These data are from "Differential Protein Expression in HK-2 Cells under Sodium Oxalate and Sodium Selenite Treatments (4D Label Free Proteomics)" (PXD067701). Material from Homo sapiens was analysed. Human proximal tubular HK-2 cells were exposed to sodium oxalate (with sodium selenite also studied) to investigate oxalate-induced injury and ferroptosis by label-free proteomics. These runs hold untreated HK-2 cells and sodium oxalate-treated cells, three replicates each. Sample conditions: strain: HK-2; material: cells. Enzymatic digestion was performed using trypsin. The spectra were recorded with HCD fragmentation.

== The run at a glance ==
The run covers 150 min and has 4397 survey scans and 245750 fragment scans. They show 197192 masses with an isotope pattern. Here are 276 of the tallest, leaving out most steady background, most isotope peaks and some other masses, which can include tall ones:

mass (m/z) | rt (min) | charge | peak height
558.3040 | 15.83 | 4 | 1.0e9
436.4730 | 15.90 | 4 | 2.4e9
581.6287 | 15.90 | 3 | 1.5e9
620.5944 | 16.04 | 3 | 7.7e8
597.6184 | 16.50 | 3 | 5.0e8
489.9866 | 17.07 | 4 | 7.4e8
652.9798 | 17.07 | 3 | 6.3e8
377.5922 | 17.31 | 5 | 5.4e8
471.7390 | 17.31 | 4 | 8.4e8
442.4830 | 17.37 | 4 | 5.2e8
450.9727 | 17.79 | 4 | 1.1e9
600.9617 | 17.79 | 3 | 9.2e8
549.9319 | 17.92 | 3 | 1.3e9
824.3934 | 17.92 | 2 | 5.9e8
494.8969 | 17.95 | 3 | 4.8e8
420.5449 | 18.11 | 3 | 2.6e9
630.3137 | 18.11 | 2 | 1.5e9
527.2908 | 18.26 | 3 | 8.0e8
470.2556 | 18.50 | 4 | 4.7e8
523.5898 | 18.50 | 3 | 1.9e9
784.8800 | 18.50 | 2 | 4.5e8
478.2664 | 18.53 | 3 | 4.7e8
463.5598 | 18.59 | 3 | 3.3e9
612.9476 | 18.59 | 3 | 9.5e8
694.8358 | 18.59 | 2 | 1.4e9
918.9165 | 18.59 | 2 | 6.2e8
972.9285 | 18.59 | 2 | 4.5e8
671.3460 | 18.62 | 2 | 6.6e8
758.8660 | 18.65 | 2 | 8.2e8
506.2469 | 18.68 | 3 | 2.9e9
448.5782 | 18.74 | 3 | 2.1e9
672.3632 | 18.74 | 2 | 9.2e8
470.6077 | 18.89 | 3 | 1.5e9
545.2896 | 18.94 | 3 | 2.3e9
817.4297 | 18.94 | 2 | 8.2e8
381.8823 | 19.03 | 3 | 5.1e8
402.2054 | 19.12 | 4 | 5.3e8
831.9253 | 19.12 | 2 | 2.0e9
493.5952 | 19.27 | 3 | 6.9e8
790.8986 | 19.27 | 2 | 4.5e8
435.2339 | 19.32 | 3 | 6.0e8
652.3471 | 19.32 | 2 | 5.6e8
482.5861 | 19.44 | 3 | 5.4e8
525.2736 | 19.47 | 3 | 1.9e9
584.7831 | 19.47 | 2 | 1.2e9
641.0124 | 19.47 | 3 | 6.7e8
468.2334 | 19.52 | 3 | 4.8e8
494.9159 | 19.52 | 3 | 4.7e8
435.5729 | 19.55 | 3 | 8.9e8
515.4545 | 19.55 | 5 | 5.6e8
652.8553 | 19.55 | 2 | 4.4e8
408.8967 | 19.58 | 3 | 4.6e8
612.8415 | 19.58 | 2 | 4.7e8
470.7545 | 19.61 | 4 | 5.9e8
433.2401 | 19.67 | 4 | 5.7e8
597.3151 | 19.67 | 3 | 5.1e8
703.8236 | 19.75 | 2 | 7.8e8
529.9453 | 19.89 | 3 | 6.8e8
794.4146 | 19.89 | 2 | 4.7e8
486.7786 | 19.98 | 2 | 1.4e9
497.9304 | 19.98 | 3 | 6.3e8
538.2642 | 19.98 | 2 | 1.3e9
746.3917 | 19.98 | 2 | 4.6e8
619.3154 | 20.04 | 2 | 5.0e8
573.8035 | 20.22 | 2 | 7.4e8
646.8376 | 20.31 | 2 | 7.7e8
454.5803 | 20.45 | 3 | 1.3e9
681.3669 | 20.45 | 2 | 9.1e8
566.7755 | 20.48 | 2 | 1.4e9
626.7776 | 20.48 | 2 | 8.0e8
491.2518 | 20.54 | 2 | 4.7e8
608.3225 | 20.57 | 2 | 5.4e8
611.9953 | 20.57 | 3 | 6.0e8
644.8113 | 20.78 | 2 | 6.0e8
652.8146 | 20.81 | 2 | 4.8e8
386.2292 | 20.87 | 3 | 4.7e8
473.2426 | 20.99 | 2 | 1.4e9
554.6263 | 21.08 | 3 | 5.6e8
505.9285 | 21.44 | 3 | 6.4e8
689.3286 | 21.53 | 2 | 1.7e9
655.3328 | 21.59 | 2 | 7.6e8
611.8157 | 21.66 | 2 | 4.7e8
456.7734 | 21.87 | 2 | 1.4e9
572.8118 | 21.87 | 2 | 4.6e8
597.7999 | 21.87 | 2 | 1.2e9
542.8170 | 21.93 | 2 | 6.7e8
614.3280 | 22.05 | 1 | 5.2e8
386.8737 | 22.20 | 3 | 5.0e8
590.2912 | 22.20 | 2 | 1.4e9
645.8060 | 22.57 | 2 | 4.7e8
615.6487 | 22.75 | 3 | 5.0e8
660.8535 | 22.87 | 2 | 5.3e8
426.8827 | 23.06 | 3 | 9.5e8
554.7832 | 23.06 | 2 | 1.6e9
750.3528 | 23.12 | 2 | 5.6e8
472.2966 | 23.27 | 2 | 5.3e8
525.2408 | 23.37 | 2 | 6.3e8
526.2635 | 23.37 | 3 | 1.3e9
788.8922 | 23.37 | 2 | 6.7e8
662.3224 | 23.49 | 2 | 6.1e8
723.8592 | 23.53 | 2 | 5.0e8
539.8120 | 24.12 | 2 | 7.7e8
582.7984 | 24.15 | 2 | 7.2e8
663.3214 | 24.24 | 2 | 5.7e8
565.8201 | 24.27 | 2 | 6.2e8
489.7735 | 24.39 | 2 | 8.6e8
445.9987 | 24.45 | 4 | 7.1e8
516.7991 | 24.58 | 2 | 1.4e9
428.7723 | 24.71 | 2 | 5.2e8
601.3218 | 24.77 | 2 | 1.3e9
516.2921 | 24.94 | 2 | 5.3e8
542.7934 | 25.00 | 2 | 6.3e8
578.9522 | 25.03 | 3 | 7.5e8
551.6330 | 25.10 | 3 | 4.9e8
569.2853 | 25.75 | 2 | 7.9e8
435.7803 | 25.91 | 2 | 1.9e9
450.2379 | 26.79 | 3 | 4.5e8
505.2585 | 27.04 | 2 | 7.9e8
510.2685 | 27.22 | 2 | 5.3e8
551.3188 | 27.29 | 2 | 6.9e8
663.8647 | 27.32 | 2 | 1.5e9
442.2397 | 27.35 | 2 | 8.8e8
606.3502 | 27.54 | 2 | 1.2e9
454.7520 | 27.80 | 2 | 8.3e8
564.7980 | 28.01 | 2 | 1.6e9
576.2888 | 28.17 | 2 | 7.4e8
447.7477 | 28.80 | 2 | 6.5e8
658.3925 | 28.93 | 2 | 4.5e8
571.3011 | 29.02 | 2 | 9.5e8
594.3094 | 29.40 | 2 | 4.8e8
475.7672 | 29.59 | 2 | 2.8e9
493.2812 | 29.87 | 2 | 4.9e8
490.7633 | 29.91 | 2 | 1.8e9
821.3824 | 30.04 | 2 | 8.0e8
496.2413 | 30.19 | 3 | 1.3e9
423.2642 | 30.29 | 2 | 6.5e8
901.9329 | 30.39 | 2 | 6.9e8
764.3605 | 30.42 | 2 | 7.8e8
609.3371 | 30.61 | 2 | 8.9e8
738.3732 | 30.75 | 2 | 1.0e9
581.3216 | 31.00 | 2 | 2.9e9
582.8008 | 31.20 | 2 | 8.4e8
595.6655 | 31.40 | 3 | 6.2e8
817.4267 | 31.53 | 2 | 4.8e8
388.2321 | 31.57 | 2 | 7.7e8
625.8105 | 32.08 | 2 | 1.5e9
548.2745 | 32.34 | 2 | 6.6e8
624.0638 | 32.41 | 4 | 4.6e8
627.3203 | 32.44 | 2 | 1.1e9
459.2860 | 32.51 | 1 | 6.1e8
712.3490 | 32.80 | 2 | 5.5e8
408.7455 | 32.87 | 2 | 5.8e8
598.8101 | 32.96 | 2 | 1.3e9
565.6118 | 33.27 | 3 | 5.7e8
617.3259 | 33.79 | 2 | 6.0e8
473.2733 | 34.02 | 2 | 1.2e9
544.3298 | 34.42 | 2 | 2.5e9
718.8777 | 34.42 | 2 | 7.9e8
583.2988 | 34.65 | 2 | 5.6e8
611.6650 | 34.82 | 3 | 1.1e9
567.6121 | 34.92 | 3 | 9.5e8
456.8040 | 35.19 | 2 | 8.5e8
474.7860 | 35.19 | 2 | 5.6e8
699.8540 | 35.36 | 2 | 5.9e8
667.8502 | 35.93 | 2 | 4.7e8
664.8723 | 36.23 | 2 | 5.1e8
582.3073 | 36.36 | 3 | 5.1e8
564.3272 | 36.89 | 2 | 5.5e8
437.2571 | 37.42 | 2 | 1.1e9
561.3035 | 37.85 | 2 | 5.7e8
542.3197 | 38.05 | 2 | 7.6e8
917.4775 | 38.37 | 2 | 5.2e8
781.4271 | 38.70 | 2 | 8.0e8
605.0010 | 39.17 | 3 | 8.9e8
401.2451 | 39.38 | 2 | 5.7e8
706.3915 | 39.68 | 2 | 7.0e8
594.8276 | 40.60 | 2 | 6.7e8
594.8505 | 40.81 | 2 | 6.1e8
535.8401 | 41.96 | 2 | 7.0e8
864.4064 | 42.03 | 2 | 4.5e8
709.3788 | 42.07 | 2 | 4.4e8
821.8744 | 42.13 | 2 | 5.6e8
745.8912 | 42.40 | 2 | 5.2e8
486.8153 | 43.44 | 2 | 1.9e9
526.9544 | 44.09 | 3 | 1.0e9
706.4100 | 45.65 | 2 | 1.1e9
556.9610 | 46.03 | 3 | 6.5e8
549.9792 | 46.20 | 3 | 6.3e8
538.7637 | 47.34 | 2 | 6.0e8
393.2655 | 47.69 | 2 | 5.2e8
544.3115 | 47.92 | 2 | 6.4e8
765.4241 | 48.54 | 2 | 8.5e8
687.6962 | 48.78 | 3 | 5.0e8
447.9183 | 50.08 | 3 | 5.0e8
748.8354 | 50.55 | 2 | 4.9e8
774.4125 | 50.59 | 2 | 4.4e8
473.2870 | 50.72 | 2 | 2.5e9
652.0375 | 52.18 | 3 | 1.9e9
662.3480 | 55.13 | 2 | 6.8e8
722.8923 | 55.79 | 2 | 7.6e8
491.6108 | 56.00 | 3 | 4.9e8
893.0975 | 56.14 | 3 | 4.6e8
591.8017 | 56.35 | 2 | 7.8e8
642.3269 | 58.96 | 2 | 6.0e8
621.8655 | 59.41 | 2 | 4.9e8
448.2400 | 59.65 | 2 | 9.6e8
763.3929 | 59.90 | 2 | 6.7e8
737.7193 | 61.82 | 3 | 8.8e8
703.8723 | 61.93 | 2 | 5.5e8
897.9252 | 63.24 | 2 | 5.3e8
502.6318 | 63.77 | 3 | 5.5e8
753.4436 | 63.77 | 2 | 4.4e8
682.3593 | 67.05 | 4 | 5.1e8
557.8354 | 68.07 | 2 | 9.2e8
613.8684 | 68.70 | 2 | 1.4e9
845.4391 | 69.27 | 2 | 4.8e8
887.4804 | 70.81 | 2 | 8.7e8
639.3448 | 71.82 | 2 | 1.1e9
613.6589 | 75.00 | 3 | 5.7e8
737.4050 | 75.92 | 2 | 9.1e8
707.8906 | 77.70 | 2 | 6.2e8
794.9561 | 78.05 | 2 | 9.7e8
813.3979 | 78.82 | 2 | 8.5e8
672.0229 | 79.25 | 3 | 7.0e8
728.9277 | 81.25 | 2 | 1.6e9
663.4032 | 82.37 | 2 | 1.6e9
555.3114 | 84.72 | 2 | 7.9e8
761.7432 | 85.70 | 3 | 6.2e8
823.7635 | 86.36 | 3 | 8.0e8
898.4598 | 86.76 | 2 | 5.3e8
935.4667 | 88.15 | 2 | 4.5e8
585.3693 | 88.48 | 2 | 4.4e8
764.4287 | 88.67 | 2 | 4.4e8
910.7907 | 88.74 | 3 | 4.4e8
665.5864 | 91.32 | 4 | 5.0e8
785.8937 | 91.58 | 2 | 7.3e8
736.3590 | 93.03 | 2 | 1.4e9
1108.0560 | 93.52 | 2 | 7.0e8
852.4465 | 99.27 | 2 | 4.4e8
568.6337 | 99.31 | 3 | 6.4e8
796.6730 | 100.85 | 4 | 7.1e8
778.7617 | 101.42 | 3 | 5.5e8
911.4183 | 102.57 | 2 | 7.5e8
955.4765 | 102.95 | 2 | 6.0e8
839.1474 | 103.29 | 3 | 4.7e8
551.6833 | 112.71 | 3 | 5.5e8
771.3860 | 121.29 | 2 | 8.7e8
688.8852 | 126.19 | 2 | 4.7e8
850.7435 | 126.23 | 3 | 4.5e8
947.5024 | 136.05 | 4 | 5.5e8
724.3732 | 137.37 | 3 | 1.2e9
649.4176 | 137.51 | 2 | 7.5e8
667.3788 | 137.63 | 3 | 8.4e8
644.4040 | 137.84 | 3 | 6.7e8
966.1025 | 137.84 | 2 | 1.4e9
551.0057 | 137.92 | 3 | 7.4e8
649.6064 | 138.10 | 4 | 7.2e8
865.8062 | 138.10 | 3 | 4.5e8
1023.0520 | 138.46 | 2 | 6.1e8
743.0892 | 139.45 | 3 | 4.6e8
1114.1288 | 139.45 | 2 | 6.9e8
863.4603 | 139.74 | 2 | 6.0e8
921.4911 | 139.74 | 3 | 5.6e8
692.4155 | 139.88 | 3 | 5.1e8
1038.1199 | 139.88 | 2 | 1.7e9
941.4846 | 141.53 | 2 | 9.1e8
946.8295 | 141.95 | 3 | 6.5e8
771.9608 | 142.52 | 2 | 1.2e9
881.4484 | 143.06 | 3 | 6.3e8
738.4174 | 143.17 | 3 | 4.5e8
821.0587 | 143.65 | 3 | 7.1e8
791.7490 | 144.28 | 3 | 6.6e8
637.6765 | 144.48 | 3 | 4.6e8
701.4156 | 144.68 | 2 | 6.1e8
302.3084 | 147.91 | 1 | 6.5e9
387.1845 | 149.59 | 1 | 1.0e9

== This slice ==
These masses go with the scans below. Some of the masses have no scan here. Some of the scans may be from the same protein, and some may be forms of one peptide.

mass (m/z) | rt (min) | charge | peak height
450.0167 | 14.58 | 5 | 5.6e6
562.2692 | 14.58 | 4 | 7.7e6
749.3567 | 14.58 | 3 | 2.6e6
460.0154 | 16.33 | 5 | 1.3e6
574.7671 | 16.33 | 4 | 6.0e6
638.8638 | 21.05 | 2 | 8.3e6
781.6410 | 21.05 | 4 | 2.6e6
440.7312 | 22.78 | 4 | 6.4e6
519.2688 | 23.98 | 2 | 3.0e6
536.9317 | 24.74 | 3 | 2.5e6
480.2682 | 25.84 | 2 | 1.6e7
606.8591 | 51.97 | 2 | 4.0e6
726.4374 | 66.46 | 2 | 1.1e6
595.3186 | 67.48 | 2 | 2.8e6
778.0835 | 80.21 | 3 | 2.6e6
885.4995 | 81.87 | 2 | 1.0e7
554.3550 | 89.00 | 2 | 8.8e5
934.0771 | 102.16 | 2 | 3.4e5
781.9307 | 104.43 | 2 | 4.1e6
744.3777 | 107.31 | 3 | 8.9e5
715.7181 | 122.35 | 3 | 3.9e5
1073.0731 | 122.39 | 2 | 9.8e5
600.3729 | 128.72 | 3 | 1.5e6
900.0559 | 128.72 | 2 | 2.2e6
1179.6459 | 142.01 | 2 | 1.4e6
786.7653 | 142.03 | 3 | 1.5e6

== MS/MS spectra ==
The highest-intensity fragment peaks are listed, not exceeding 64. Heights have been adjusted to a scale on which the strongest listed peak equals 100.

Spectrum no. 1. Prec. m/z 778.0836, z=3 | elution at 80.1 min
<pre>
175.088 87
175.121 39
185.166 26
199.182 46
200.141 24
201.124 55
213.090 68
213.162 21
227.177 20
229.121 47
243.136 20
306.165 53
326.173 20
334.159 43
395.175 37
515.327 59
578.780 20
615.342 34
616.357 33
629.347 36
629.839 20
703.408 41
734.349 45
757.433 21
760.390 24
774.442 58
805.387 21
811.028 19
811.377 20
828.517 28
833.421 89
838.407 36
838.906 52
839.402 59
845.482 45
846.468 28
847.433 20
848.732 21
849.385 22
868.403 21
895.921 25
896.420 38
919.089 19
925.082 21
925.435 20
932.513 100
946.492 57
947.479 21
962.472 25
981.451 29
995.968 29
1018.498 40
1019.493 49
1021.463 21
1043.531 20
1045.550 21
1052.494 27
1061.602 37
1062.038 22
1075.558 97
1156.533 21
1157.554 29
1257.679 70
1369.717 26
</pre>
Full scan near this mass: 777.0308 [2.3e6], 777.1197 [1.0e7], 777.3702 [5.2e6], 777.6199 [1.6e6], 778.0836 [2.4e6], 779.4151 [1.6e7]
Interpreted peaks: 201.124: y4-NH3(2+) | 326.173: internal-PDI | 395.175: b4 | 515.327: y5 | 616.357: y6 | 629.347: y13(2+) | 703.408: y7 | 734.349: b7 | 774.442: y8 | 833.421: b8 | 845.482: y9 | 932.513: y10 | 946.492: b9 | 1075.558: b10 | 1257.679: y13 | 1369.717: y14-NH3
Putative peptide: GEHAPELVLEPDISAASTPLASK
How sure: 99%
Source protein: Leucine-rich repeat neuronal protein 4 (LRRN4, Q8WUT4)

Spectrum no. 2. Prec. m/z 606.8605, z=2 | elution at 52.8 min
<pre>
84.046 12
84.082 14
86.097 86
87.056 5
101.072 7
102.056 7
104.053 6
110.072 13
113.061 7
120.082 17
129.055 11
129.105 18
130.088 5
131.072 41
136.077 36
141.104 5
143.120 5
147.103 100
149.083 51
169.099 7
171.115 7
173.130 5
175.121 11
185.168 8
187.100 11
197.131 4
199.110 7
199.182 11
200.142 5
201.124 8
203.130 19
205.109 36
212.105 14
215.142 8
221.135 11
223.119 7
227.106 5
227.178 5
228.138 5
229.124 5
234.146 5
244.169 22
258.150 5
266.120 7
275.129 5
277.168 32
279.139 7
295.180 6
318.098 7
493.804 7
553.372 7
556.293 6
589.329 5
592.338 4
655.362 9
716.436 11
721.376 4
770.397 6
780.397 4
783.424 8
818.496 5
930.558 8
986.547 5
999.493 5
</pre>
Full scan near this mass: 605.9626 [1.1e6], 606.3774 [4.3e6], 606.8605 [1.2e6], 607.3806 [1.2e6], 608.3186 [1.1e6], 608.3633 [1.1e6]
Interpreted peaks: 84.082: imm K-NH3 | 86.097: imm L/I | 87.056: a1 | 130.088: y1-NH3 | 136.077: imm Y | 212.105: b2 | 244.169: y2 | 553.372: y5 | 716.436: y6 | 930.558: y8
Putative peptide: NPATIYPVLPK
How sure: 50%
Source protein: Sodium-dependent multivitamin transporter (SLC5A6, Q9Y289), if the peptide is right

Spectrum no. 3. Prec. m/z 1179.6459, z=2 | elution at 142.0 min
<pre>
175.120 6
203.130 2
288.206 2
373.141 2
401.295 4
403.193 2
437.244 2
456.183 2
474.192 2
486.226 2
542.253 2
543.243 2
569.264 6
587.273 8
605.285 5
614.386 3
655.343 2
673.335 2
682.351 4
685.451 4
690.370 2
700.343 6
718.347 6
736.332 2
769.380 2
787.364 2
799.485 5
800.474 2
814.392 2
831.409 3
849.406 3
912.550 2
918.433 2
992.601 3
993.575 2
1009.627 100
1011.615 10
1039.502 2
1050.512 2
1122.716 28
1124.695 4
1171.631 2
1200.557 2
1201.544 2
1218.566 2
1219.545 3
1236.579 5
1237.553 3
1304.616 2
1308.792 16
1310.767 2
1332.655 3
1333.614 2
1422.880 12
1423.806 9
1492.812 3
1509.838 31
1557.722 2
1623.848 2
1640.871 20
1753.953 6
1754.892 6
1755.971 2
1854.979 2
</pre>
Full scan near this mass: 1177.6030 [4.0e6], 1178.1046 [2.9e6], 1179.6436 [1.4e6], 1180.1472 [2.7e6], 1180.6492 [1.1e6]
Interpreted peaks: 175.120: y1 | 288.206: y2 | 401.295: y3 | 403.193: b4 | 486.226: b5-H2O | 587.273: b6-H2O | 605.285: b6 | 685.451: y6 | 700.343: b7-H2O | 799.485: y7 | 831.409: b8-H2O | 849.406: b8 | 912.550: y8 | 918.433: b9-H2O | 992.601: y9-NH3 | 1009.627: y9 | 1122.716: y10 | 1218.566: b11-H2O | 1219.545: b11-NH3 | 1236.579: b11 | 1308.792: y11 | 1492.812: y13-NH3 | 1509.838: y13 | 1623.848: y14-NH3 | 1640.871: y14 | 1753.953: y15
Putative peptide: LSSDTTLMSNWLPLNANVLLR
How sure: 99%
Source protein: Antigen peptide transporter 2 (TAP2, Q03519)

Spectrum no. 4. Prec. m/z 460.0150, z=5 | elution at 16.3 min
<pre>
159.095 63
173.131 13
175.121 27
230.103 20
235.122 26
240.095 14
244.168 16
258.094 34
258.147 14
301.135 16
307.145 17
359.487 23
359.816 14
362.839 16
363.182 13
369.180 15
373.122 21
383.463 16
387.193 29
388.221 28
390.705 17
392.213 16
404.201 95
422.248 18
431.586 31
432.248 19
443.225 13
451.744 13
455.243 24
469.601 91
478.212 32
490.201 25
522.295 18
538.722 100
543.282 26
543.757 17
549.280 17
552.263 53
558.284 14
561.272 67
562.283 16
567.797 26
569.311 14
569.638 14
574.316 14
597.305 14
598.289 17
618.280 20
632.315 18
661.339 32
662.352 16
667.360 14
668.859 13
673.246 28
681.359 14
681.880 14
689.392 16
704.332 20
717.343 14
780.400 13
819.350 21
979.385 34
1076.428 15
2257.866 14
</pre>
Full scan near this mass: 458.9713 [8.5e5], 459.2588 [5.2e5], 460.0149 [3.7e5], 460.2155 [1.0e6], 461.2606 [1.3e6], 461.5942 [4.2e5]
Interpreted peaks: 235.122: b4-NH3(2+) | 258.147: b2 | 307.145: y2 | 359.487: y8(3+) | 363.182: internal-PHQ | 369.180: b3-H2O | 373.122: internal-PC[+57.0215]D | 387.193: b3 | 404.201: y3 | 478.212: internal-PHQD | 490.201: y7(2+) | 538.722: y8(2+) | 543.282: b5 | 552.263: b10-H2O(2+) | 561.272: b10(2+) | 673.246: internal-PC[+57.0215]DYH | 704.332: y5 | 819.350: y6 | 979.385: y7 | 1076.428: y8
Putative peptide: KEEVGTPHQDVPC[+57.0215]DYHPC[+57.0215]K
How sure: 99%
Source protein: Leucine-rich repeat neuronal protein 4 (LRRN4, Q8WUT4)

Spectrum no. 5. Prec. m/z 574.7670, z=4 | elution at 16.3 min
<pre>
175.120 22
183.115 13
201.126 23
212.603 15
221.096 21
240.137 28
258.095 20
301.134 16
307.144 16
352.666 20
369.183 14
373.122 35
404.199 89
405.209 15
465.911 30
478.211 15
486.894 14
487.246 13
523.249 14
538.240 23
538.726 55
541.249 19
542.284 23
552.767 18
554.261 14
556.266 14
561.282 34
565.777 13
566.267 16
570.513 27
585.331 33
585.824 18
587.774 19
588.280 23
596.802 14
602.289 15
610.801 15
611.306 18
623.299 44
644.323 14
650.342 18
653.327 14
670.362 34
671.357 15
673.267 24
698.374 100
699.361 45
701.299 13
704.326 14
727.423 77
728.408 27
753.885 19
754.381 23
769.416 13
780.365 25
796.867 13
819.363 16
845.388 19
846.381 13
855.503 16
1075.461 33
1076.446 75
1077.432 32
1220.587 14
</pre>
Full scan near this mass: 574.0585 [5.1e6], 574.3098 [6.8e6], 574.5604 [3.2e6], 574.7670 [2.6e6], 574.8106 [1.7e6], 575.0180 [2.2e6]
The same neutral mass as scan 4, at another charge and at about the same time. The peaks in common include that scan's y2, y3, y5, y6, y8 and y8(2+).
Interpreted peaks: 240.137: b2-H2O | 307.144: y2 | 352.666: y5(2+) | 369.183: b3-H2O | 373.122: internal-PC[+57.0215]D | 404.199: y3 | 523.249: y4-H2O | 538.726: y8(2+) | 541.249: y4 | 570.513: precursor-NH3(4+) | 602.289: b11-NH3(2+) | 610.801: b11(2+) | 611.306: b11(2+) iso1 | 644.323: b6 | 704.326: y5 | 796.867: b14(2+) | 819.363: y6 | 1075.461: b18(2+) | 1076.446: y8 | 1220.587: b11
Putative peptide: KEEVGTPHQDVPC[+57.0215]DYHPC[+57.0215]K
How sure: 90%
Source protein: Leucine-rich repeat neuronal protein 4 (LRRN4, Q8WUT4)

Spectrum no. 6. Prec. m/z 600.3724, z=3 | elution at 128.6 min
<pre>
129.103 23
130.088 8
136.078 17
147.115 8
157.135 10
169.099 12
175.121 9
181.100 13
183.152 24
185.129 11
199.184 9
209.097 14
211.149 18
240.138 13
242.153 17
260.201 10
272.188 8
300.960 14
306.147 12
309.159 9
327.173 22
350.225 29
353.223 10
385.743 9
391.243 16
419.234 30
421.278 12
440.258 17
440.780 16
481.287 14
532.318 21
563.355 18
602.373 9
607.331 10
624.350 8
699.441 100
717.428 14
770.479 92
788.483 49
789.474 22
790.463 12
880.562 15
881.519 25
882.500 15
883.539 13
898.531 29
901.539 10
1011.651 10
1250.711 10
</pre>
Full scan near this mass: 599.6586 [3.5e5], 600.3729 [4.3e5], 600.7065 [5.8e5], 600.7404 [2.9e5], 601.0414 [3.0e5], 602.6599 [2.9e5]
Interpreted peaks: 129.103: y1-H2O | 130.088: y1-NH3 | 147.115: y1 | 157.135: internal-AL-CO | 169.099: internal-PA | 185.129: internal-AL | 260.201: y2 | 306.147: b3-NH3 | 350.225: y6(2+) | 385.743: y7(2+) | 419.234: b4-NH3 | 421.278: internal-PPLL | 532.318: b5-NH3 | 563.355: internal-PLLPAA | 699.441: y6 | 717.428: b7 | 770.479: y7 | 881.519: y8-NH3 | 883.539: b9-H2O | 898.531: y8 | 901.539: b9
Putative peptide: QPPLLPAALQAPTQILK
How sure: 90%
Source protein: Leucine-rich repeat and WD repeat-containing protein 1 (LRWD1, Q9UFC0)

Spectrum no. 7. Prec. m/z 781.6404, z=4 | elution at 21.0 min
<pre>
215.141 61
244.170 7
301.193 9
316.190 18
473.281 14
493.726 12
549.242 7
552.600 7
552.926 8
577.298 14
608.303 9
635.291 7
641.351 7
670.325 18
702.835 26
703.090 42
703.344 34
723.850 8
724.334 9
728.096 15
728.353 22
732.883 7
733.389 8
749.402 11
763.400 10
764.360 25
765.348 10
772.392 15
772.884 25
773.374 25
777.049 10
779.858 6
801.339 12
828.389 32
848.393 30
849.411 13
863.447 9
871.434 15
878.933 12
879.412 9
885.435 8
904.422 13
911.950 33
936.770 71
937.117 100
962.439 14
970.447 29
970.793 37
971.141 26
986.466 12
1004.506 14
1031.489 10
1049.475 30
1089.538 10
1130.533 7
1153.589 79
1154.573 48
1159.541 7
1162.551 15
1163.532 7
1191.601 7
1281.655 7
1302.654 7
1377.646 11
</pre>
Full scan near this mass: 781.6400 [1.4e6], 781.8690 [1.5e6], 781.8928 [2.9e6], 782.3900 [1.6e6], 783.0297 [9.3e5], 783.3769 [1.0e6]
Interpreted peaks: 215.141: b2 | 244.170: y2 | 301.193: y3 | 316.190: b3 | 549.242: internal-PGGHAE | 577.298: y10(2+) | 608.303: y15(3+) | 641.351: y11(2+) | 702.835: y25(4+) | 703.090: y25(4+) iso1 | 703.344: y25(4+) iso2 | 764.360: b15-H2O(2+) | 773.374: b15(2+) | 885.435: y23(3+) | 904.422: y24(3+) | 911.950: y15(2+) | 936.770: y25(3+) | 970.447: y26(3+) | 1004.506: y17(2+) | 1130.533: y19(2+) | 1153.589: y10 | 1281.655: y11
Putative peptide: TLTPGGHAEHDGKPFC[+57.0215]HKPC[+57.0215]YATLFGPK
How sure: 90%
Source protein: Cysteine-rich protein 2 (CRIP2, P52943)

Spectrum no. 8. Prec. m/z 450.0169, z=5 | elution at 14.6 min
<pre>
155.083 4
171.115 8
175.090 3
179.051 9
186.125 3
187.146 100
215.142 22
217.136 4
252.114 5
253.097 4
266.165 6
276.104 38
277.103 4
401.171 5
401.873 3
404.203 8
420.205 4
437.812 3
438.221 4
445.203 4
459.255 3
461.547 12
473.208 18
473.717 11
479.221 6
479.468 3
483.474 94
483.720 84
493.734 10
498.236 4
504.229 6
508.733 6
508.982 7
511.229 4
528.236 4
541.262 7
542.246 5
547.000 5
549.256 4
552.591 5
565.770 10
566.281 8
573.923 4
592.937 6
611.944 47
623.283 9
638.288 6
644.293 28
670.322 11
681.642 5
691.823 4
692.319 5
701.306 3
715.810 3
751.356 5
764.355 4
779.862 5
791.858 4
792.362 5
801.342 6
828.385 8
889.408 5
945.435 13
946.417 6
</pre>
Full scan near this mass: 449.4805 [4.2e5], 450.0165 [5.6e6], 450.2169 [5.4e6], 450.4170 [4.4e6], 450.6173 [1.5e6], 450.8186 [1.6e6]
Relative to scan 7, the neutral mass is about 877.48 Da lighter. The peaks in common include that scan's b2. Moved by the same mass, divided by the ion's charge: that scan's y10 to 276.104 (y2 here), y15(2+) to 473.208 (y7(2+) here), y17(2+) to 565.770 (y9(2+) here), y23(3+) to 592.937 (y15(3+) here).
Interpreted peaks: 155.083: internal-PG | 179.051: y1 | 186.125: internal-GK | 187.146: a2 | 215.142: b2 | 252.114: internal-GGH | 253.097: internal-HD | 266.165: internal-HK | 276.104: y2 | 404.203: y3 | 420.205: internal-PGGHA | 461.547: y11(3+) | 473.208: y7(2+) | 528.236: y13(3+) | 541.262: y4 | 565.770: y9(2+) | 573.923: y14(3+) | 592.937: y15(3+) | 611.944: y16(3+) | 623.283: y10(2+) | 644.293: y17(3+) | 670.322: internal-PFC[+57.0215]HK | 691.823: y11(2+) | 692.319: y11(2+) iso1 | 791.858: y13(2+) | 792.362: y13(2+) iso1
Putative peptide: TLTPGGHAEHDGKPFC[+57.0215]HKPC[+57.0215]
How sure: 99%
Source protein: Cysteine-rich protein 2 (CRIP2, P52943)

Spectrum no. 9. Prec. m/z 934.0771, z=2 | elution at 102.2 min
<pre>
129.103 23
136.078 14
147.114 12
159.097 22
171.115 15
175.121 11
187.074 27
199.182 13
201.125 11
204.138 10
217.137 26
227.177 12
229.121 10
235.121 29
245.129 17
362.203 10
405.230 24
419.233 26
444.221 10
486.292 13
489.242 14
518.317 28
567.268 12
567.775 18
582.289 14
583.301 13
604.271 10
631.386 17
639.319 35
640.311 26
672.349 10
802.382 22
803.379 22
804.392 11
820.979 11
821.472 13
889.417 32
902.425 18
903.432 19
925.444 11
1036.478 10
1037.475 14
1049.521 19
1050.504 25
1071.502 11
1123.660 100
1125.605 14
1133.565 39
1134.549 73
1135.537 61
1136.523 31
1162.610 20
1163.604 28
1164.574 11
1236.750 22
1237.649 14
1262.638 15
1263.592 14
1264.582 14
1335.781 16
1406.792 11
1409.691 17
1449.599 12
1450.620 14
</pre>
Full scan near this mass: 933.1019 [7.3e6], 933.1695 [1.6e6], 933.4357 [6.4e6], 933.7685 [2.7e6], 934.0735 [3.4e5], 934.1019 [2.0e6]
Interpreted peaks: 175.121: y1 | 199.182: a2 | 227.177: b2 | 631.386: b6 | 820.979: y16(2+) | 1123.660: y11 | 1236.750: y12 | 1335.781: y13
Putative peptide: LIPHAVLPPTVDVVALGR
How sure: 90%
Source protein: NHS-like protein 3 (NHSL3, Q9P206)

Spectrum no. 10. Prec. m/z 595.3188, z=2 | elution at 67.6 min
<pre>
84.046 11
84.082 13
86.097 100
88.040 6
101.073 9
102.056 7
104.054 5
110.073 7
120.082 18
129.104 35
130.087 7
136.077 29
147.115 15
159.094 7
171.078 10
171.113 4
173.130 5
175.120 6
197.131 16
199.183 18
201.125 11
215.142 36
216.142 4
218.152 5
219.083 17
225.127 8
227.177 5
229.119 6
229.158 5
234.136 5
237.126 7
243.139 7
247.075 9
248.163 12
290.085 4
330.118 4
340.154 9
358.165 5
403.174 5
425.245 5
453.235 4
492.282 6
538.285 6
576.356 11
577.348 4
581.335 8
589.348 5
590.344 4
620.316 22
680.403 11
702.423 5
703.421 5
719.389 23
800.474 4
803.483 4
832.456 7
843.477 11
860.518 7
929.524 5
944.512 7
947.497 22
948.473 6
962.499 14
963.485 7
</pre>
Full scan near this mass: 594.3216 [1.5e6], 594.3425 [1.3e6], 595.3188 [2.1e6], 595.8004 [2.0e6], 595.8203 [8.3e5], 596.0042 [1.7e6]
Interpreted peaks: 84.046: imm E-H2O | 84.082: imm K-NH3 | 86.097: imm L/I | 88.040: imm D | 102.056: a1 | 129.104: y1-H2O | 130.087: y1-NH3 | 147.115: y1 | 201.125: y2-NH3 | 215.142: a2 | 218.152: y2 | 225.127: b2-H2O | 229.119: internal-ID | 243.139: b2 | 290.085: internal-C[+57.0215]E | 340.154: b3-H2O | 358.165: b3 | 453.235: b4-H2O | 620.316: y5 | 719.389: y6 | 832.456: y7 | 947.497: y8
Putative peptide: EIDLVC[+57.0215]ELAK
How sure: 99%
Source protein: Monofunctional C1-tetrahydrofolate synthase, mitochondrial (MTHFD1L, Q6UB35)

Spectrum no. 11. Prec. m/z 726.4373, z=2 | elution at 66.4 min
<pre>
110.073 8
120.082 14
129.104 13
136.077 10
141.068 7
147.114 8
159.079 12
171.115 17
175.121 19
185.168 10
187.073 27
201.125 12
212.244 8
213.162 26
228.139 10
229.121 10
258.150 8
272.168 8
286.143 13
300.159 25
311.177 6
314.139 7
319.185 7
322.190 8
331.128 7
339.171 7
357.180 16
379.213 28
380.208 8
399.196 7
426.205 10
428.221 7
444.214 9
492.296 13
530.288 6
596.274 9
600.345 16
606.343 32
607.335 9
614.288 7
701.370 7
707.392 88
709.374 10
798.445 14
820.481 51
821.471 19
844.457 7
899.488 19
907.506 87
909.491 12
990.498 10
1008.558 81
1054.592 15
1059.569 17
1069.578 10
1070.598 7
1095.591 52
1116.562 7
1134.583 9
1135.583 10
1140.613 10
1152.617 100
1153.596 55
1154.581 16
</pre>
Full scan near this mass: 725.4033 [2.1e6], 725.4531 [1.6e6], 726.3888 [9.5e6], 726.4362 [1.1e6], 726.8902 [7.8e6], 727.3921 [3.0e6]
Interpreted peaks: 129.104: y1-H2O | 147.114: y1 | 185.168: a2 | 213.162: b2 | 600.345: y6 | 701.370: y7 | 798.445: y8 | 899.488: y9 | 1069.578: y11 | 1140.613: y12
Putative peptide: VLVAGITPTPLGEGK
How sure: 85%
Source protein: Monofunctional C1-tetrahydrofolate synthase, mitochondrial (MTHFD1L, Q6UB35)

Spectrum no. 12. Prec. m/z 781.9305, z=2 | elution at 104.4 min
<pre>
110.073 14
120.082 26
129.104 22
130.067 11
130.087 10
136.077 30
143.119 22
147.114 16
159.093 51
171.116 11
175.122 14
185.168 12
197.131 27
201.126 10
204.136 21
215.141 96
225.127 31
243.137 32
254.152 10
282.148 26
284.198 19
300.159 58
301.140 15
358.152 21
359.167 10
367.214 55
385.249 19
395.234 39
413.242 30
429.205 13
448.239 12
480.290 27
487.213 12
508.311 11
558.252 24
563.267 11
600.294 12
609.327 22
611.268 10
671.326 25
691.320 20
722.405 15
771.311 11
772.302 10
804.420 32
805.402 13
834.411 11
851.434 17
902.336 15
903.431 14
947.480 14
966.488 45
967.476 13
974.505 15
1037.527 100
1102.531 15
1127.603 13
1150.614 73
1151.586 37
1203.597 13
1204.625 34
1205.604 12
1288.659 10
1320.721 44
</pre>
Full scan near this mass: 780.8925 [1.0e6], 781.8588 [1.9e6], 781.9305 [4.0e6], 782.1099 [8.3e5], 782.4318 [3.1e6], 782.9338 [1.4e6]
Interpreted peaks: 129.104: y1-H2O | 130.087: y1-NH3 | 136.077: imm Y | 143.119: internal-IG-CO | 147.114: y1 | 171.116: internal-IG | 204.136: y2 | 215.141: a2 | 225.127: b2-H2O | 243.137: b2 | 282.148: b3-H2O | 284.198: internal-IGL | 300.159: b3 | 385.249: a4 | 395.234: b4-H2O | 413.242: b4 | 429.205: internal-LADE | 480.290: y4 | 508.311: b5-H2O | 609.327: y5 | 722.405: y6 | 966.488: y8 | 1037.527: y9 | 1150.614: y10 | 1320.721: y12
Putative peptide: EIGLLADEIEIYGK
How sure: 99%
Source protein: Monofunctional C1-tetrahydrofolate synthase, mitochondrial (MTHFD1L, Q6UB35)

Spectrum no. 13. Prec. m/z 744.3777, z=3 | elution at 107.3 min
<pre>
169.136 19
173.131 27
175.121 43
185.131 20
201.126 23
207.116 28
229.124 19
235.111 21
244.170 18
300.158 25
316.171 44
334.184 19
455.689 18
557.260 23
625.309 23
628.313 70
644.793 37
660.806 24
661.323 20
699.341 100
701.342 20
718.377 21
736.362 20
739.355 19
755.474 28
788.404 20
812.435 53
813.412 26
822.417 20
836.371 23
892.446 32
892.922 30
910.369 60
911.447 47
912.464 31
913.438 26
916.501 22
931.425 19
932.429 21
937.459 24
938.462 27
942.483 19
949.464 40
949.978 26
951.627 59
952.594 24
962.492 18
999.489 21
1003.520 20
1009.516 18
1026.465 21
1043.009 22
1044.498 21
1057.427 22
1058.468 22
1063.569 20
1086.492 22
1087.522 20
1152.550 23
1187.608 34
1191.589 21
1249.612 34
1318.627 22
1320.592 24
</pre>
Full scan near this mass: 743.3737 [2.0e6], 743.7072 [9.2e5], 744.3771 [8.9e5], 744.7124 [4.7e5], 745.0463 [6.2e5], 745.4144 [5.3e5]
Interpreted peaks: 175.121: y1 | 207.116: a2 | 235.111: b2 | 316.171: b3-H2O | 557.260: y4 | 660.806: b11(2+) | 699.341: y6 | 701.342: b12-H2O(2+) | 812.435: y7 | 892.922: y15(2+) | 913.438: b8 | 949.464: y16(2+) | 1026.465: b9-H2O | 1044.498: b9 | 1187.608: y10 | 1318.627: y11 | 1320.592: b11
Putative peptide: FSVLNSQHMFEVLAAMNHR
How sure: 99%
Source protein: FAST kinase domain-containing protein 2, mitochondrial (FASTKD2, Q9NYY8)

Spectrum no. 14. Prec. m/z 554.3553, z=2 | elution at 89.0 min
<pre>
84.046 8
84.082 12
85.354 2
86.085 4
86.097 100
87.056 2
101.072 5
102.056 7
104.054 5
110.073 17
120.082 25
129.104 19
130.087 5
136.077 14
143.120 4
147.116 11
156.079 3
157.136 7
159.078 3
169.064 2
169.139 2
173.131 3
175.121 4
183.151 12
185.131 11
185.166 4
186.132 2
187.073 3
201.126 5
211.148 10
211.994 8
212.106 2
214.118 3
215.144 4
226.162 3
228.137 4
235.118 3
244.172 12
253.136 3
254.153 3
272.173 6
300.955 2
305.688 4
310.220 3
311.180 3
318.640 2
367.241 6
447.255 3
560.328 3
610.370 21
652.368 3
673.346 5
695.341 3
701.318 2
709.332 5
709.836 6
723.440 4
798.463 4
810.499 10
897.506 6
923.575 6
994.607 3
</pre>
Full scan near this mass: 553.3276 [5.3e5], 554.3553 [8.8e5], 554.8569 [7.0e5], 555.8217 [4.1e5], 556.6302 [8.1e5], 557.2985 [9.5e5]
Interpreted peaks: 84.046: imm Q-NH3 | 86.097: imm L/I | 101.072: imm Q | 157.136: a2 | 175.121: y1 | 185.131: b2 | 186.132: b2 iso1 | 272.173: y2 | 305.688: y5(2+) | 367.241: b4-H2O | 610.370: y5 | 723.440: b7 | 810.499: y7 | 923.575: y8 | 994.607: y9
Putative peptide: IALSLPQLPR
How sure: 99%
Source protein: FAST kinase domain-containing protein 2, mitochondrial (FASTKD2, Q9NYY8)

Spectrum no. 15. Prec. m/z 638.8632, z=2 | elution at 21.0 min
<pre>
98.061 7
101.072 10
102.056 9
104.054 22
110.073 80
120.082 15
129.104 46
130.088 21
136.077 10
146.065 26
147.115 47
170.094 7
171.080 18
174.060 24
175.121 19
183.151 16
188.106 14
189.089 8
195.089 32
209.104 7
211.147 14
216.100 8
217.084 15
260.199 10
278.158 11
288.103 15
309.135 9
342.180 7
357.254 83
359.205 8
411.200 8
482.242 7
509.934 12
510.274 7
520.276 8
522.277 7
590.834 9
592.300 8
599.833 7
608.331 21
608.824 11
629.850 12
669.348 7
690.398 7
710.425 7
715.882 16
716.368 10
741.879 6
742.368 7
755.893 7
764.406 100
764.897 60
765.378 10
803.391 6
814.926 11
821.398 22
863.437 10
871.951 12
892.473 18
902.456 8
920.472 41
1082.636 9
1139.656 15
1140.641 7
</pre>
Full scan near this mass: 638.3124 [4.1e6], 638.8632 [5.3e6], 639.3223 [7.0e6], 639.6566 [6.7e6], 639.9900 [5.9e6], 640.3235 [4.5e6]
Interpreted peaks: 110.073: imm H | 129.104: y1-H2O | 130.088: y1-NH3 | 147.115: y1 | 195.089: b2 | 260.199: y2 | 309.135: b4 | 357.254: y3 | 411.200: b10(2+) | 592.300: b7 | 629.850: precursor-H2O(2+) | 803.391: b10-H2O | 821.398: b10 | 892.473: a11 | 902.456: b11-H2O | 920.472: b11 | 1082.636: y12 | 1139.656: y13
Putative peptide: HGGGPSVTAGVPLK
How sure: 99%
Source protein: Monofunctional C1-tetrahydrofolate synthase, mitochondrial (MTHFD1L, Q6UB35)

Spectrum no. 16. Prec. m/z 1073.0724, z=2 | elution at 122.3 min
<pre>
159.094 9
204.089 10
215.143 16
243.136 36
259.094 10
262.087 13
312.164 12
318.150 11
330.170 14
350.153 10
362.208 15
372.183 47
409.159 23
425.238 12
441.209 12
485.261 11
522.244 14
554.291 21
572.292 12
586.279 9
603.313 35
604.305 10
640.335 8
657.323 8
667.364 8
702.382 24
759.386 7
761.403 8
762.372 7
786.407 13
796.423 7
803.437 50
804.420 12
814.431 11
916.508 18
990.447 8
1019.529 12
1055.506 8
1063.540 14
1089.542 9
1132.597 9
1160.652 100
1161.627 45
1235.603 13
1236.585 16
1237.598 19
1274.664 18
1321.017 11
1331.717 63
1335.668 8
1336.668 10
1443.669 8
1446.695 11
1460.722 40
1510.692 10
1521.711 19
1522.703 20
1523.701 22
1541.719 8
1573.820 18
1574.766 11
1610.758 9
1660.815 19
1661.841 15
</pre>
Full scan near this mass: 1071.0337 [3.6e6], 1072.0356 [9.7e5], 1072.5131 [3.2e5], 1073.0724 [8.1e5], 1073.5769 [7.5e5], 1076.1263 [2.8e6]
Interpreted peaks: 215.143: a2 | 243.136: b2 | 259.094: internal-EE | 330.170: internal-ELS | 362.208: internal-FLT | 372.183: b3 | 485.261: b4 | 554.291: b5-H2O | 572.292: b5 | 586.279: y5-NH3 | 603.313: y5 | 667.364: b6-H2O | 702.382: y6 | 786.407: y7-NH3 | 796.423: b7-H2O | 803.437: y7 | 814.431: b7 | 916.508: y8 | 1160.652: y10 | 1274.664: y11 | 1331.717: y12 | 1460.722: y13 | 1573.820: y14
Putative peptide: LEELSLEGNPFLTVNDNLK
How sure: 99%
Source protein: Leucine-rich repeat and WD repeat-containing protein 1 (LRWD1, Q9UFC0)

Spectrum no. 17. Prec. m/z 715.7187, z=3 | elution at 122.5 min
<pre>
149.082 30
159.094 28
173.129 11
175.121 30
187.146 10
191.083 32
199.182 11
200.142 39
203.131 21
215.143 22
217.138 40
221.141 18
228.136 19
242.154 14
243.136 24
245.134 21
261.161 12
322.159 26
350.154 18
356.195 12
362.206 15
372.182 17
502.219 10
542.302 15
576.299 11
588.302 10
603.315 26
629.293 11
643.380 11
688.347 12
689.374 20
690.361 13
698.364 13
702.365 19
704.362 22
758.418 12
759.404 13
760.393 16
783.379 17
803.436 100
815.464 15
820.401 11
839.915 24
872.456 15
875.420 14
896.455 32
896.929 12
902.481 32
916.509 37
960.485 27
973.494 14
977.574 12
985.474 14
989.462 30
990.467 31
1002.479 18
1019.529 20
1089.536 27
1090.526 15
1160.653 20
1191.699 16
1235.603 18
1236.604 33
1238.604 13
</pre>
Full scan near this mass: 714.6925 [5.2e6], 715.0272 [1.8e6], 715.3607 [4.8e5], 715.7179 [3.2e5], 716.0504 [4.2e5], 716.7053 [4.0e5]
The same neutral mass as scan 16, at another charge and at about the same time. The peaks in common include scan 16's b2, b3, y5, y6, y7, y8 and y10.
Interpreted peaks: 215.143: a2 | 243.136: b2 | 245.134: y4(2+) | 372.182: b3 | 603.315: y5 | 702.365: y6 | 803.436: y7 | 916.509: y8 | 985.474: b9 | 1160.653: y10
Putative peptide: LEELSLEGNPFLTVNDNLK
How sure: 90%
Source protein: Leucine-rich repeat and WD repeat-containing protein 1 (LRWD1, Q9UFC0)

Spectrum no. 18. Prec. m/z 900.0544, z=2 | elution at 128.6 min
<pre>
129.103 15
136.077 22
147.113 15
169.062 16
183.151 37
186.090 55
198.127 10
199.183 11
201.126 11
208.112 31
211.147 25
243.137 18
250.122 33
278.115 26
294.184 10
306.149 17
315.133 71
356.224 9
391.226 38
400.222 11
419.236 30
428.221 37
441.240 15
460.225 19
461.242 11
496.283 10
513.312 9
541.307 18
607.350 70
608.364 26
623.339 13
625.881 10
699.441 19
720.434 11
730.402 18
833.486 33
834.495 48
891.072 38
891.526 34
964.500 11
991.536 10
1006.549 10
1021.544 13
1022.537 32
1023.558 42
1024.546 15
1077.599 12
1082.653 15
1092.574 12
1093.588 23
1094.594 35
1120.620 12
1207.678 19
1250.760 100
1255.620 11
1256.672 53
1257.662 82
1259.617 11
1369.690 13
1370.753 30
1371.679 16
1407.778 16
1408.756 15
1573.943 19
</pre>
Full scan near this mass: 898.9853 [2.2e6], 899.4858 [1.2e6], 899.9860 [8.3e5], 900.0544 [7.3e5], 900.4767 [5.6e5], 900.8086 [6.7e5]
Interpreted peaks: 129.103: y1-H2O | 147.113: y1 | 198.127: a2 | 208.112: b2-H2O | 306.149: b3-NH3 | 419.236: b4-NH3 | 625.881: y12(2+) | 699.441: y6 | 891.526: precursor-NH3(2+) | 1082.653: y10 | 1250.760: y12 | 1573.943: y15
Putative peptide: QPPLLPAALQAPTQILK
How sure: 90%
Source protein: Leucine-rich repeat and WD repeat-containing protein 1 (LRWD1, Q9UFC0)

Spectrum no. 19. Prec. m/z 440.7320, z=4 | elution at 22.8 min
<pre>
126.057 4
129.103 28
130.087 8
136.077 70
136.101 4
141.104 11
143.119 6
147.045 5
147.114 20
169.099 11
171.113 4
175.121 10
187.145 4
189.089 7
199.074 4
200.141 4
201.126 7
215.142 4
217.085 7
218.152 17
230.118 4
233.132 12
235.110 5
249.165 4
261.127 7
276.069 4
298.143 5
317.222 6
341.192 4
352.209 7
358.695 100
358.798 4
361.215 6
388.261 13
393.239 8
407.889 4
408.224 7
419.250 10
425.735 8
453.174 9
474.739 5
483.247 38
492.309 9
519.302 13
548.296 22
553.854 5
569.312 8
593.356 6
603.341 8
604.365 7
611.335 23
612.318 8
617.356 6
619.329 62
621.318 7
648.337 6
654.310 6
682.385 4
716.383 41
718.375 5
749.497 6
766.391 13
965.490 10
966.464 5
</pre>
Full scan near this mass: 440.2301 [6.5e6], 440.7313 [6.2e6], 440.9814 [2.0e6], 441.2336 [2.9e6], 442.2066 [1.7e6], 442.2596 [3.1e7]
Interpreted peaks: 129.103: y1-H2O | 130.087: y1-NH3 | 147.114: y1 | 200.141: y2-H2O | 201.126: y2-NH3 | 218.152: y2 | 317.222: y3 | 352.209: b6-H2O(2+) | 361.215: b6(2+) | 388.261: y4 | 393.239: b3 | 425.735: b7(2+) | 474.739: b8-NH3(2+) | 483.247: b8(2+) | 492.309: b4 | 519.302: y5 | 593.356: b5 | 648.337: y6 | 965.490: b8
Putative peptide: RVHVTQEDFEMAVAK
How sure: 99%
Source protein: 26S proteasome regulatory subunit 8 (PSMC5, P62195)

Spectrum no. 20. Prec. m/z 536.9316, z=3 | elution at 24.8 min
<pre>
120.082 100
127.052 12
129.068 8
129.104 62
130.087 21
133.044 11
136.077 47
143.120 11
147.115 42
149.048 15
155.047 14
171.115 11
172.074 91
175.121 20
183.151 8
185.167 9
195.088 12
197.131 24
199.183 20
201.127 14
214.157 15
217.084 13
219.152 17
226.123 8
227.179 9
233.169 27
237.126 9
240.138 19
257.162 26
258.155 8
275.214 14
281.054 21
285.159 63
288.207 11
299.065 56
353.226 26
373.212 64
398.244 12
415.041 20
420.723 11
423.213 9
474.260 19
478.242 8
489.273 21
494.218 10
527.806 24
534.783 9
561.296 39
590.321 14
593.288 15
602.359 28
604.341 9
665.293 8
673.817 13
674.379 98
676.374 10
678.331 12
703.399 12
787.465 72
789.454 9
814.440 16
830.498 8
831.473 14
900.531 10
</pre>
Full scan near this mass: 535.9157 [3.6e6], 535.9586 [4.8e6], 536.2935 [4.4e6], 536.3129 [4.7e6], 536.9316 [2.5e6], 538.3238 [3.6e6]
Interpreted peaks: none made
Putative peptide: no reliable match

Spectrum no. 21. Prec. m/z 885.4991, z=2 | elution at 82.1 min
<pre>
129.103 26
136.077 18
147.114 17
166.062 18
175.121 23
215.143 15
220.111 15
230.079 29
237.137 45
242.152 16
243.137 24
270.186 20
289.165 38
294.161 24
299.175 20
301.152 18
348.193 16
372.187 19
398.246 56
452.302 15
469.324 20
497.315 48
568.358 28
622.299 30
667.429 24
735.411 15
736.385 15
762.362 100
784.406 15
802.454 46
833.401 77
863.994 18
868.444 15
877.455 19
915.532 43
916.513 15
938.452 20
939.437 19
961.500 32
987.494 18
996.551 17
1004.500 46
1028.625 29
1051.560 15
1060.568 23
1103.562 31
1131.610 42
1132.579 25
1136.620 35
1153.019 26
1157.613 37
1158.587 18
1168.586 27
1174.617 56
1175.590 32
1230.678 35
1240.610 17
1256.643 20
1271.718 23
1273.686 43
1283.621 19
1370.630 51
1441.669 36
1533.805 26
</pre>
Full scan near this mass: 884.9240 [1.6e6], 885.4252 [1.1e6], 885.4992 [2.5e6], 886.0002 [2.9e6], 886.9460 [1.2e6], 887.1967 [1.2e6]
Interpreted peaks: 129.103: y1-H2O | 147.114: y1 | 237.137: b2 | 294.161: b3 | 348.193: y3 | 833.401: y7-H2O | 938.452: y8 | 1051.560: y9 | 1533.805: y14
Putative peptide: VHGLALQISENLFSNK
How sure: 90%
Source protein: Monofunctional C1-tetrahydrofolate synthase, mitochondrial (MTHFD1L, Q6UB35)

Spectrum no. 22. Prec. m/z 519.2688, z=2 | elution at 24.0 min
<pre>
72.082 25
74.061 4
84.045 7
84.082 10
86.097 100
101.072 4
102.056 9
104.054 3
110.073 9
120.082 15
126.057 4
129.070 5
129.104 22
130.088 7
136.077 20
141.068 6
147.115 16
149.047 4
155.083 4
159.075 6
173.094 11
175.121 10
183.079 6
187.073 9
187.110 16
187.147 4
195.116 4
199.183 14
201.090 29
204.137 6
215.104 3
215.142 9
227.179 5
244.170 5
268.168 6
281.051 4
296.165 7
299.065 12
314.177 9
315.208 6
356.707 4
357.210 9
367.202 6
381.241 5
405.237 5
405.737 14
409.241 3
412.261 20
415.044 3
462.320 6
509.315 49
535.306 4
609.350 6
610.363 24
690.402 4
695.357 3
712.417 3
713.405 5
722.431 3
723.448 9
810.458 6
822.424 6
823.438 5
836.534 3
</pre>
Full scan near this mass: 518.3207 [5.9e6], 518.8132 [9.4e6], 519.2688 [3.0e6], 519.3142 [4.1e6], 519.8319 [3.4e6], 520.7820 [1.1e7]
Interpreted peaks: none made
Putative peptide: unknown

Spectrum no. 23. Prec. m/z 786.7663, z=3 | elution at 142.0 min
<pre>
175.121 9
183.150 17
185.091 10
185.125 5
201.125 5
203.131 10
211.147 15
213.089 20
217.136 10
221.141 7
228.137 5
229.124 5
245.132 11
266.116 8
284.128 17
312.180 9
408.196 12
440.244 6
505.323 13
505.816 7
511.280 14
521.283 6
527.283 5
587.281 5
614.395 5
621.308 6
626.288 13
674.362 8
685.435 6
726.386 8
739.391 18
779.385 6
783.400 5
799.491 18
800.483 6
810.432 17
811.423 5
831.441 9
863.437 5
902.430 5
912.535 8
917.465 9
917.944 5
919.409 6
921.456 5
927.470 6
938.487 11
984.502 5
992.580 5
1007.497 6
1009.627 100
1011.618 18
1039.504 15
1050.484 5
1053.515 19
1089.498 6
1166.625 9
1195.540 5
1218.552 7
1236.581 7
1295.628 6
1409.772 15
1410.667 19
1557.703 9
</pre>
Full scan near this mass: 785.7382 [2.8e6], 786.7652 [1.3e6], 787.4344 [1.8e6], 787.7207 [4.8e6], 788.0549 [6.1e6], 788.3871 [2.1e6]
The same neutral mass as scan 3, at another charge and at about the same time. The peaks in common include that scan's b11, y1, y6, y7 and y9.
Interpreted peaks: 175.121: y1 | 201.125: b2 | 505.323: y9(2+) | 587.281: b6-H2O | 614.395: y5 | 685.435: y6 | 799.491: y7 | 992.580: y9-NH3 | 1009.627: y9 | 1050.484: b10 | 1218.552: b11-H2O | 1236.581: b11
Putative peptide: LSSDTTLMSNWLPLNANVLLR
How sure: 90%
Source protein: Antigen peptide transporter 2 (TAP2, Q03519)

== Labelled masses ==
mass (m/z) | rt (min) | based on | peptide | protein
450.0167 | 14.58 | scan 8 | TLTPGGHAEHDGKPFC[+57.0215]HKPC[+57.0215] | CRIP2
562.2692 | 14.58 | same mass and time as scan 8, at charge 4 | TLTPGGHAEHDGKPFC[+57.0215]HKPC[+57.0215] | CRIP2
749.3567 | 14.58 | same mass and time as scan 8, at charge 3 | TLTPGGHAEHDGKPFC[+57.0215]HKPC[+57.0215] | CRIP2
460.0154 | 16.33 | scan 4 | KEEVGTPHQDVPC[+57.0215]DYHPC[+57.0215]K | LRRN4
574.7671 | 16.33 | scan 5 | KEEVGTPHQDVPC[+57.0215]DYHPC[+57.0215]K | LRRN4
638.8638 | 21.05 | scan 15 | HGGGPSVTAGVPLK | MTHFD1L
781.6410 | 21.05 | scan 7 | TLTPGGHAEHDGKPFC[+57.0215]HKPC[+57.0215]YATLFGPK | CRIP2
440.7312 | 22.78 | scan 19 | RVHVTQEDFEMAVAK | PSMC5
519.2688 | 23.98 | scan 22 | unassigned | -
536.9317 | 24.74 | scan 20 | unassigned | -
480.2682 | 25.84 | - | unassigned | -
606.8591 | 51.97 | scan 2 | NPATIYPVLPK (uncertain) | SLC5A6, if the peptide is right
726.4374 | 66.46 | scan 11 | VLVAGITPTPLGEGK | MTHFD1L
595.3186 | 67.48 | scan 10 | EIDLVC[+57.0215]ELAK | MTHFD1L
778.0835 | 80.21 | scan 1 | GEHAPELVLEPDISAASTPLASK | LRRN4
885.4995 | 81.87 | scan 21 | VHGLALQISENLFSNK | MTHFD1L
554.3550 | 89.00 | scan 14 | IALSLPQLPR | FASTKD2
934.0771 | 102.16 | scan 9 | LIPHAVLPPTVDVVALGR | NHSL3
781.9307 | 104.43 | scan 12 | EIGLLADEIEIYGK | MTHFD1L
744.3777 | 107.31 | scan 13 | FSVLNSQHMFEVLAAMNHR | FASTKD2
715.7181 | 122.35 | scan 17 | LEELSLEGNPFLTVNDNLK | LRWD1
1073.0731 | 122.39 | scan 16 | LEELSLEGNPFLTVNDNLK | LRWD1
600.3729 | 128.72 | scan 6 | QPPLLPAALQAPTQILK | LRWD1
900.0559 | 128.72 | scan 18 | QPPLLPAALQAPTQILK | LRWD1
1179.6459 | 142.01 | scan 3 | LSSDTTLMSNWLPLNANVLLR | TAP2
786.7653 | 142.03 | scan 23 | LSSDTTLMSNWLPLNANVLLR | TAP2

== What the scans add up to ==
- Scans 1, 4 and 5: 2 peptides of Leucine-rich repeat neuronal protein 4 (LRRN4, Q8WUT4). These scans cover residues 459-481 and 535-553 of its 740 residues.
- Scans 6, 16, 17 and 18: 2 peptides of Leucine-rich repeat and WD repeat-containing protein 1 (LRWD1, Q9UFC0). These scans cover residues 93-111 and 588-604 of its 647 residues.
- Scans 7 and 8: 2 peptides of Cysteine-rich protein 2 (CRIP2, P52943). These scans cover residues 38-65 of its 208 residues.
- Scans 10, 11, 12, 15 and 21: 5 peptides of Monofunctional C1-tetrahydrofolate synthase, mitochondrial (MTHFD1L, Q6UB35). These scans cover residues 153-168, 380-393, 415-429, 750-763 and 809-818 of its 978 residues.
- Scans 13 and 14: 2 peptides of FAST kinase domain-containing protein 2, mitochondrial (FASTKD2, Q9NYY8). These scans cover residues 340-358 and 558-567 of its 710 residues.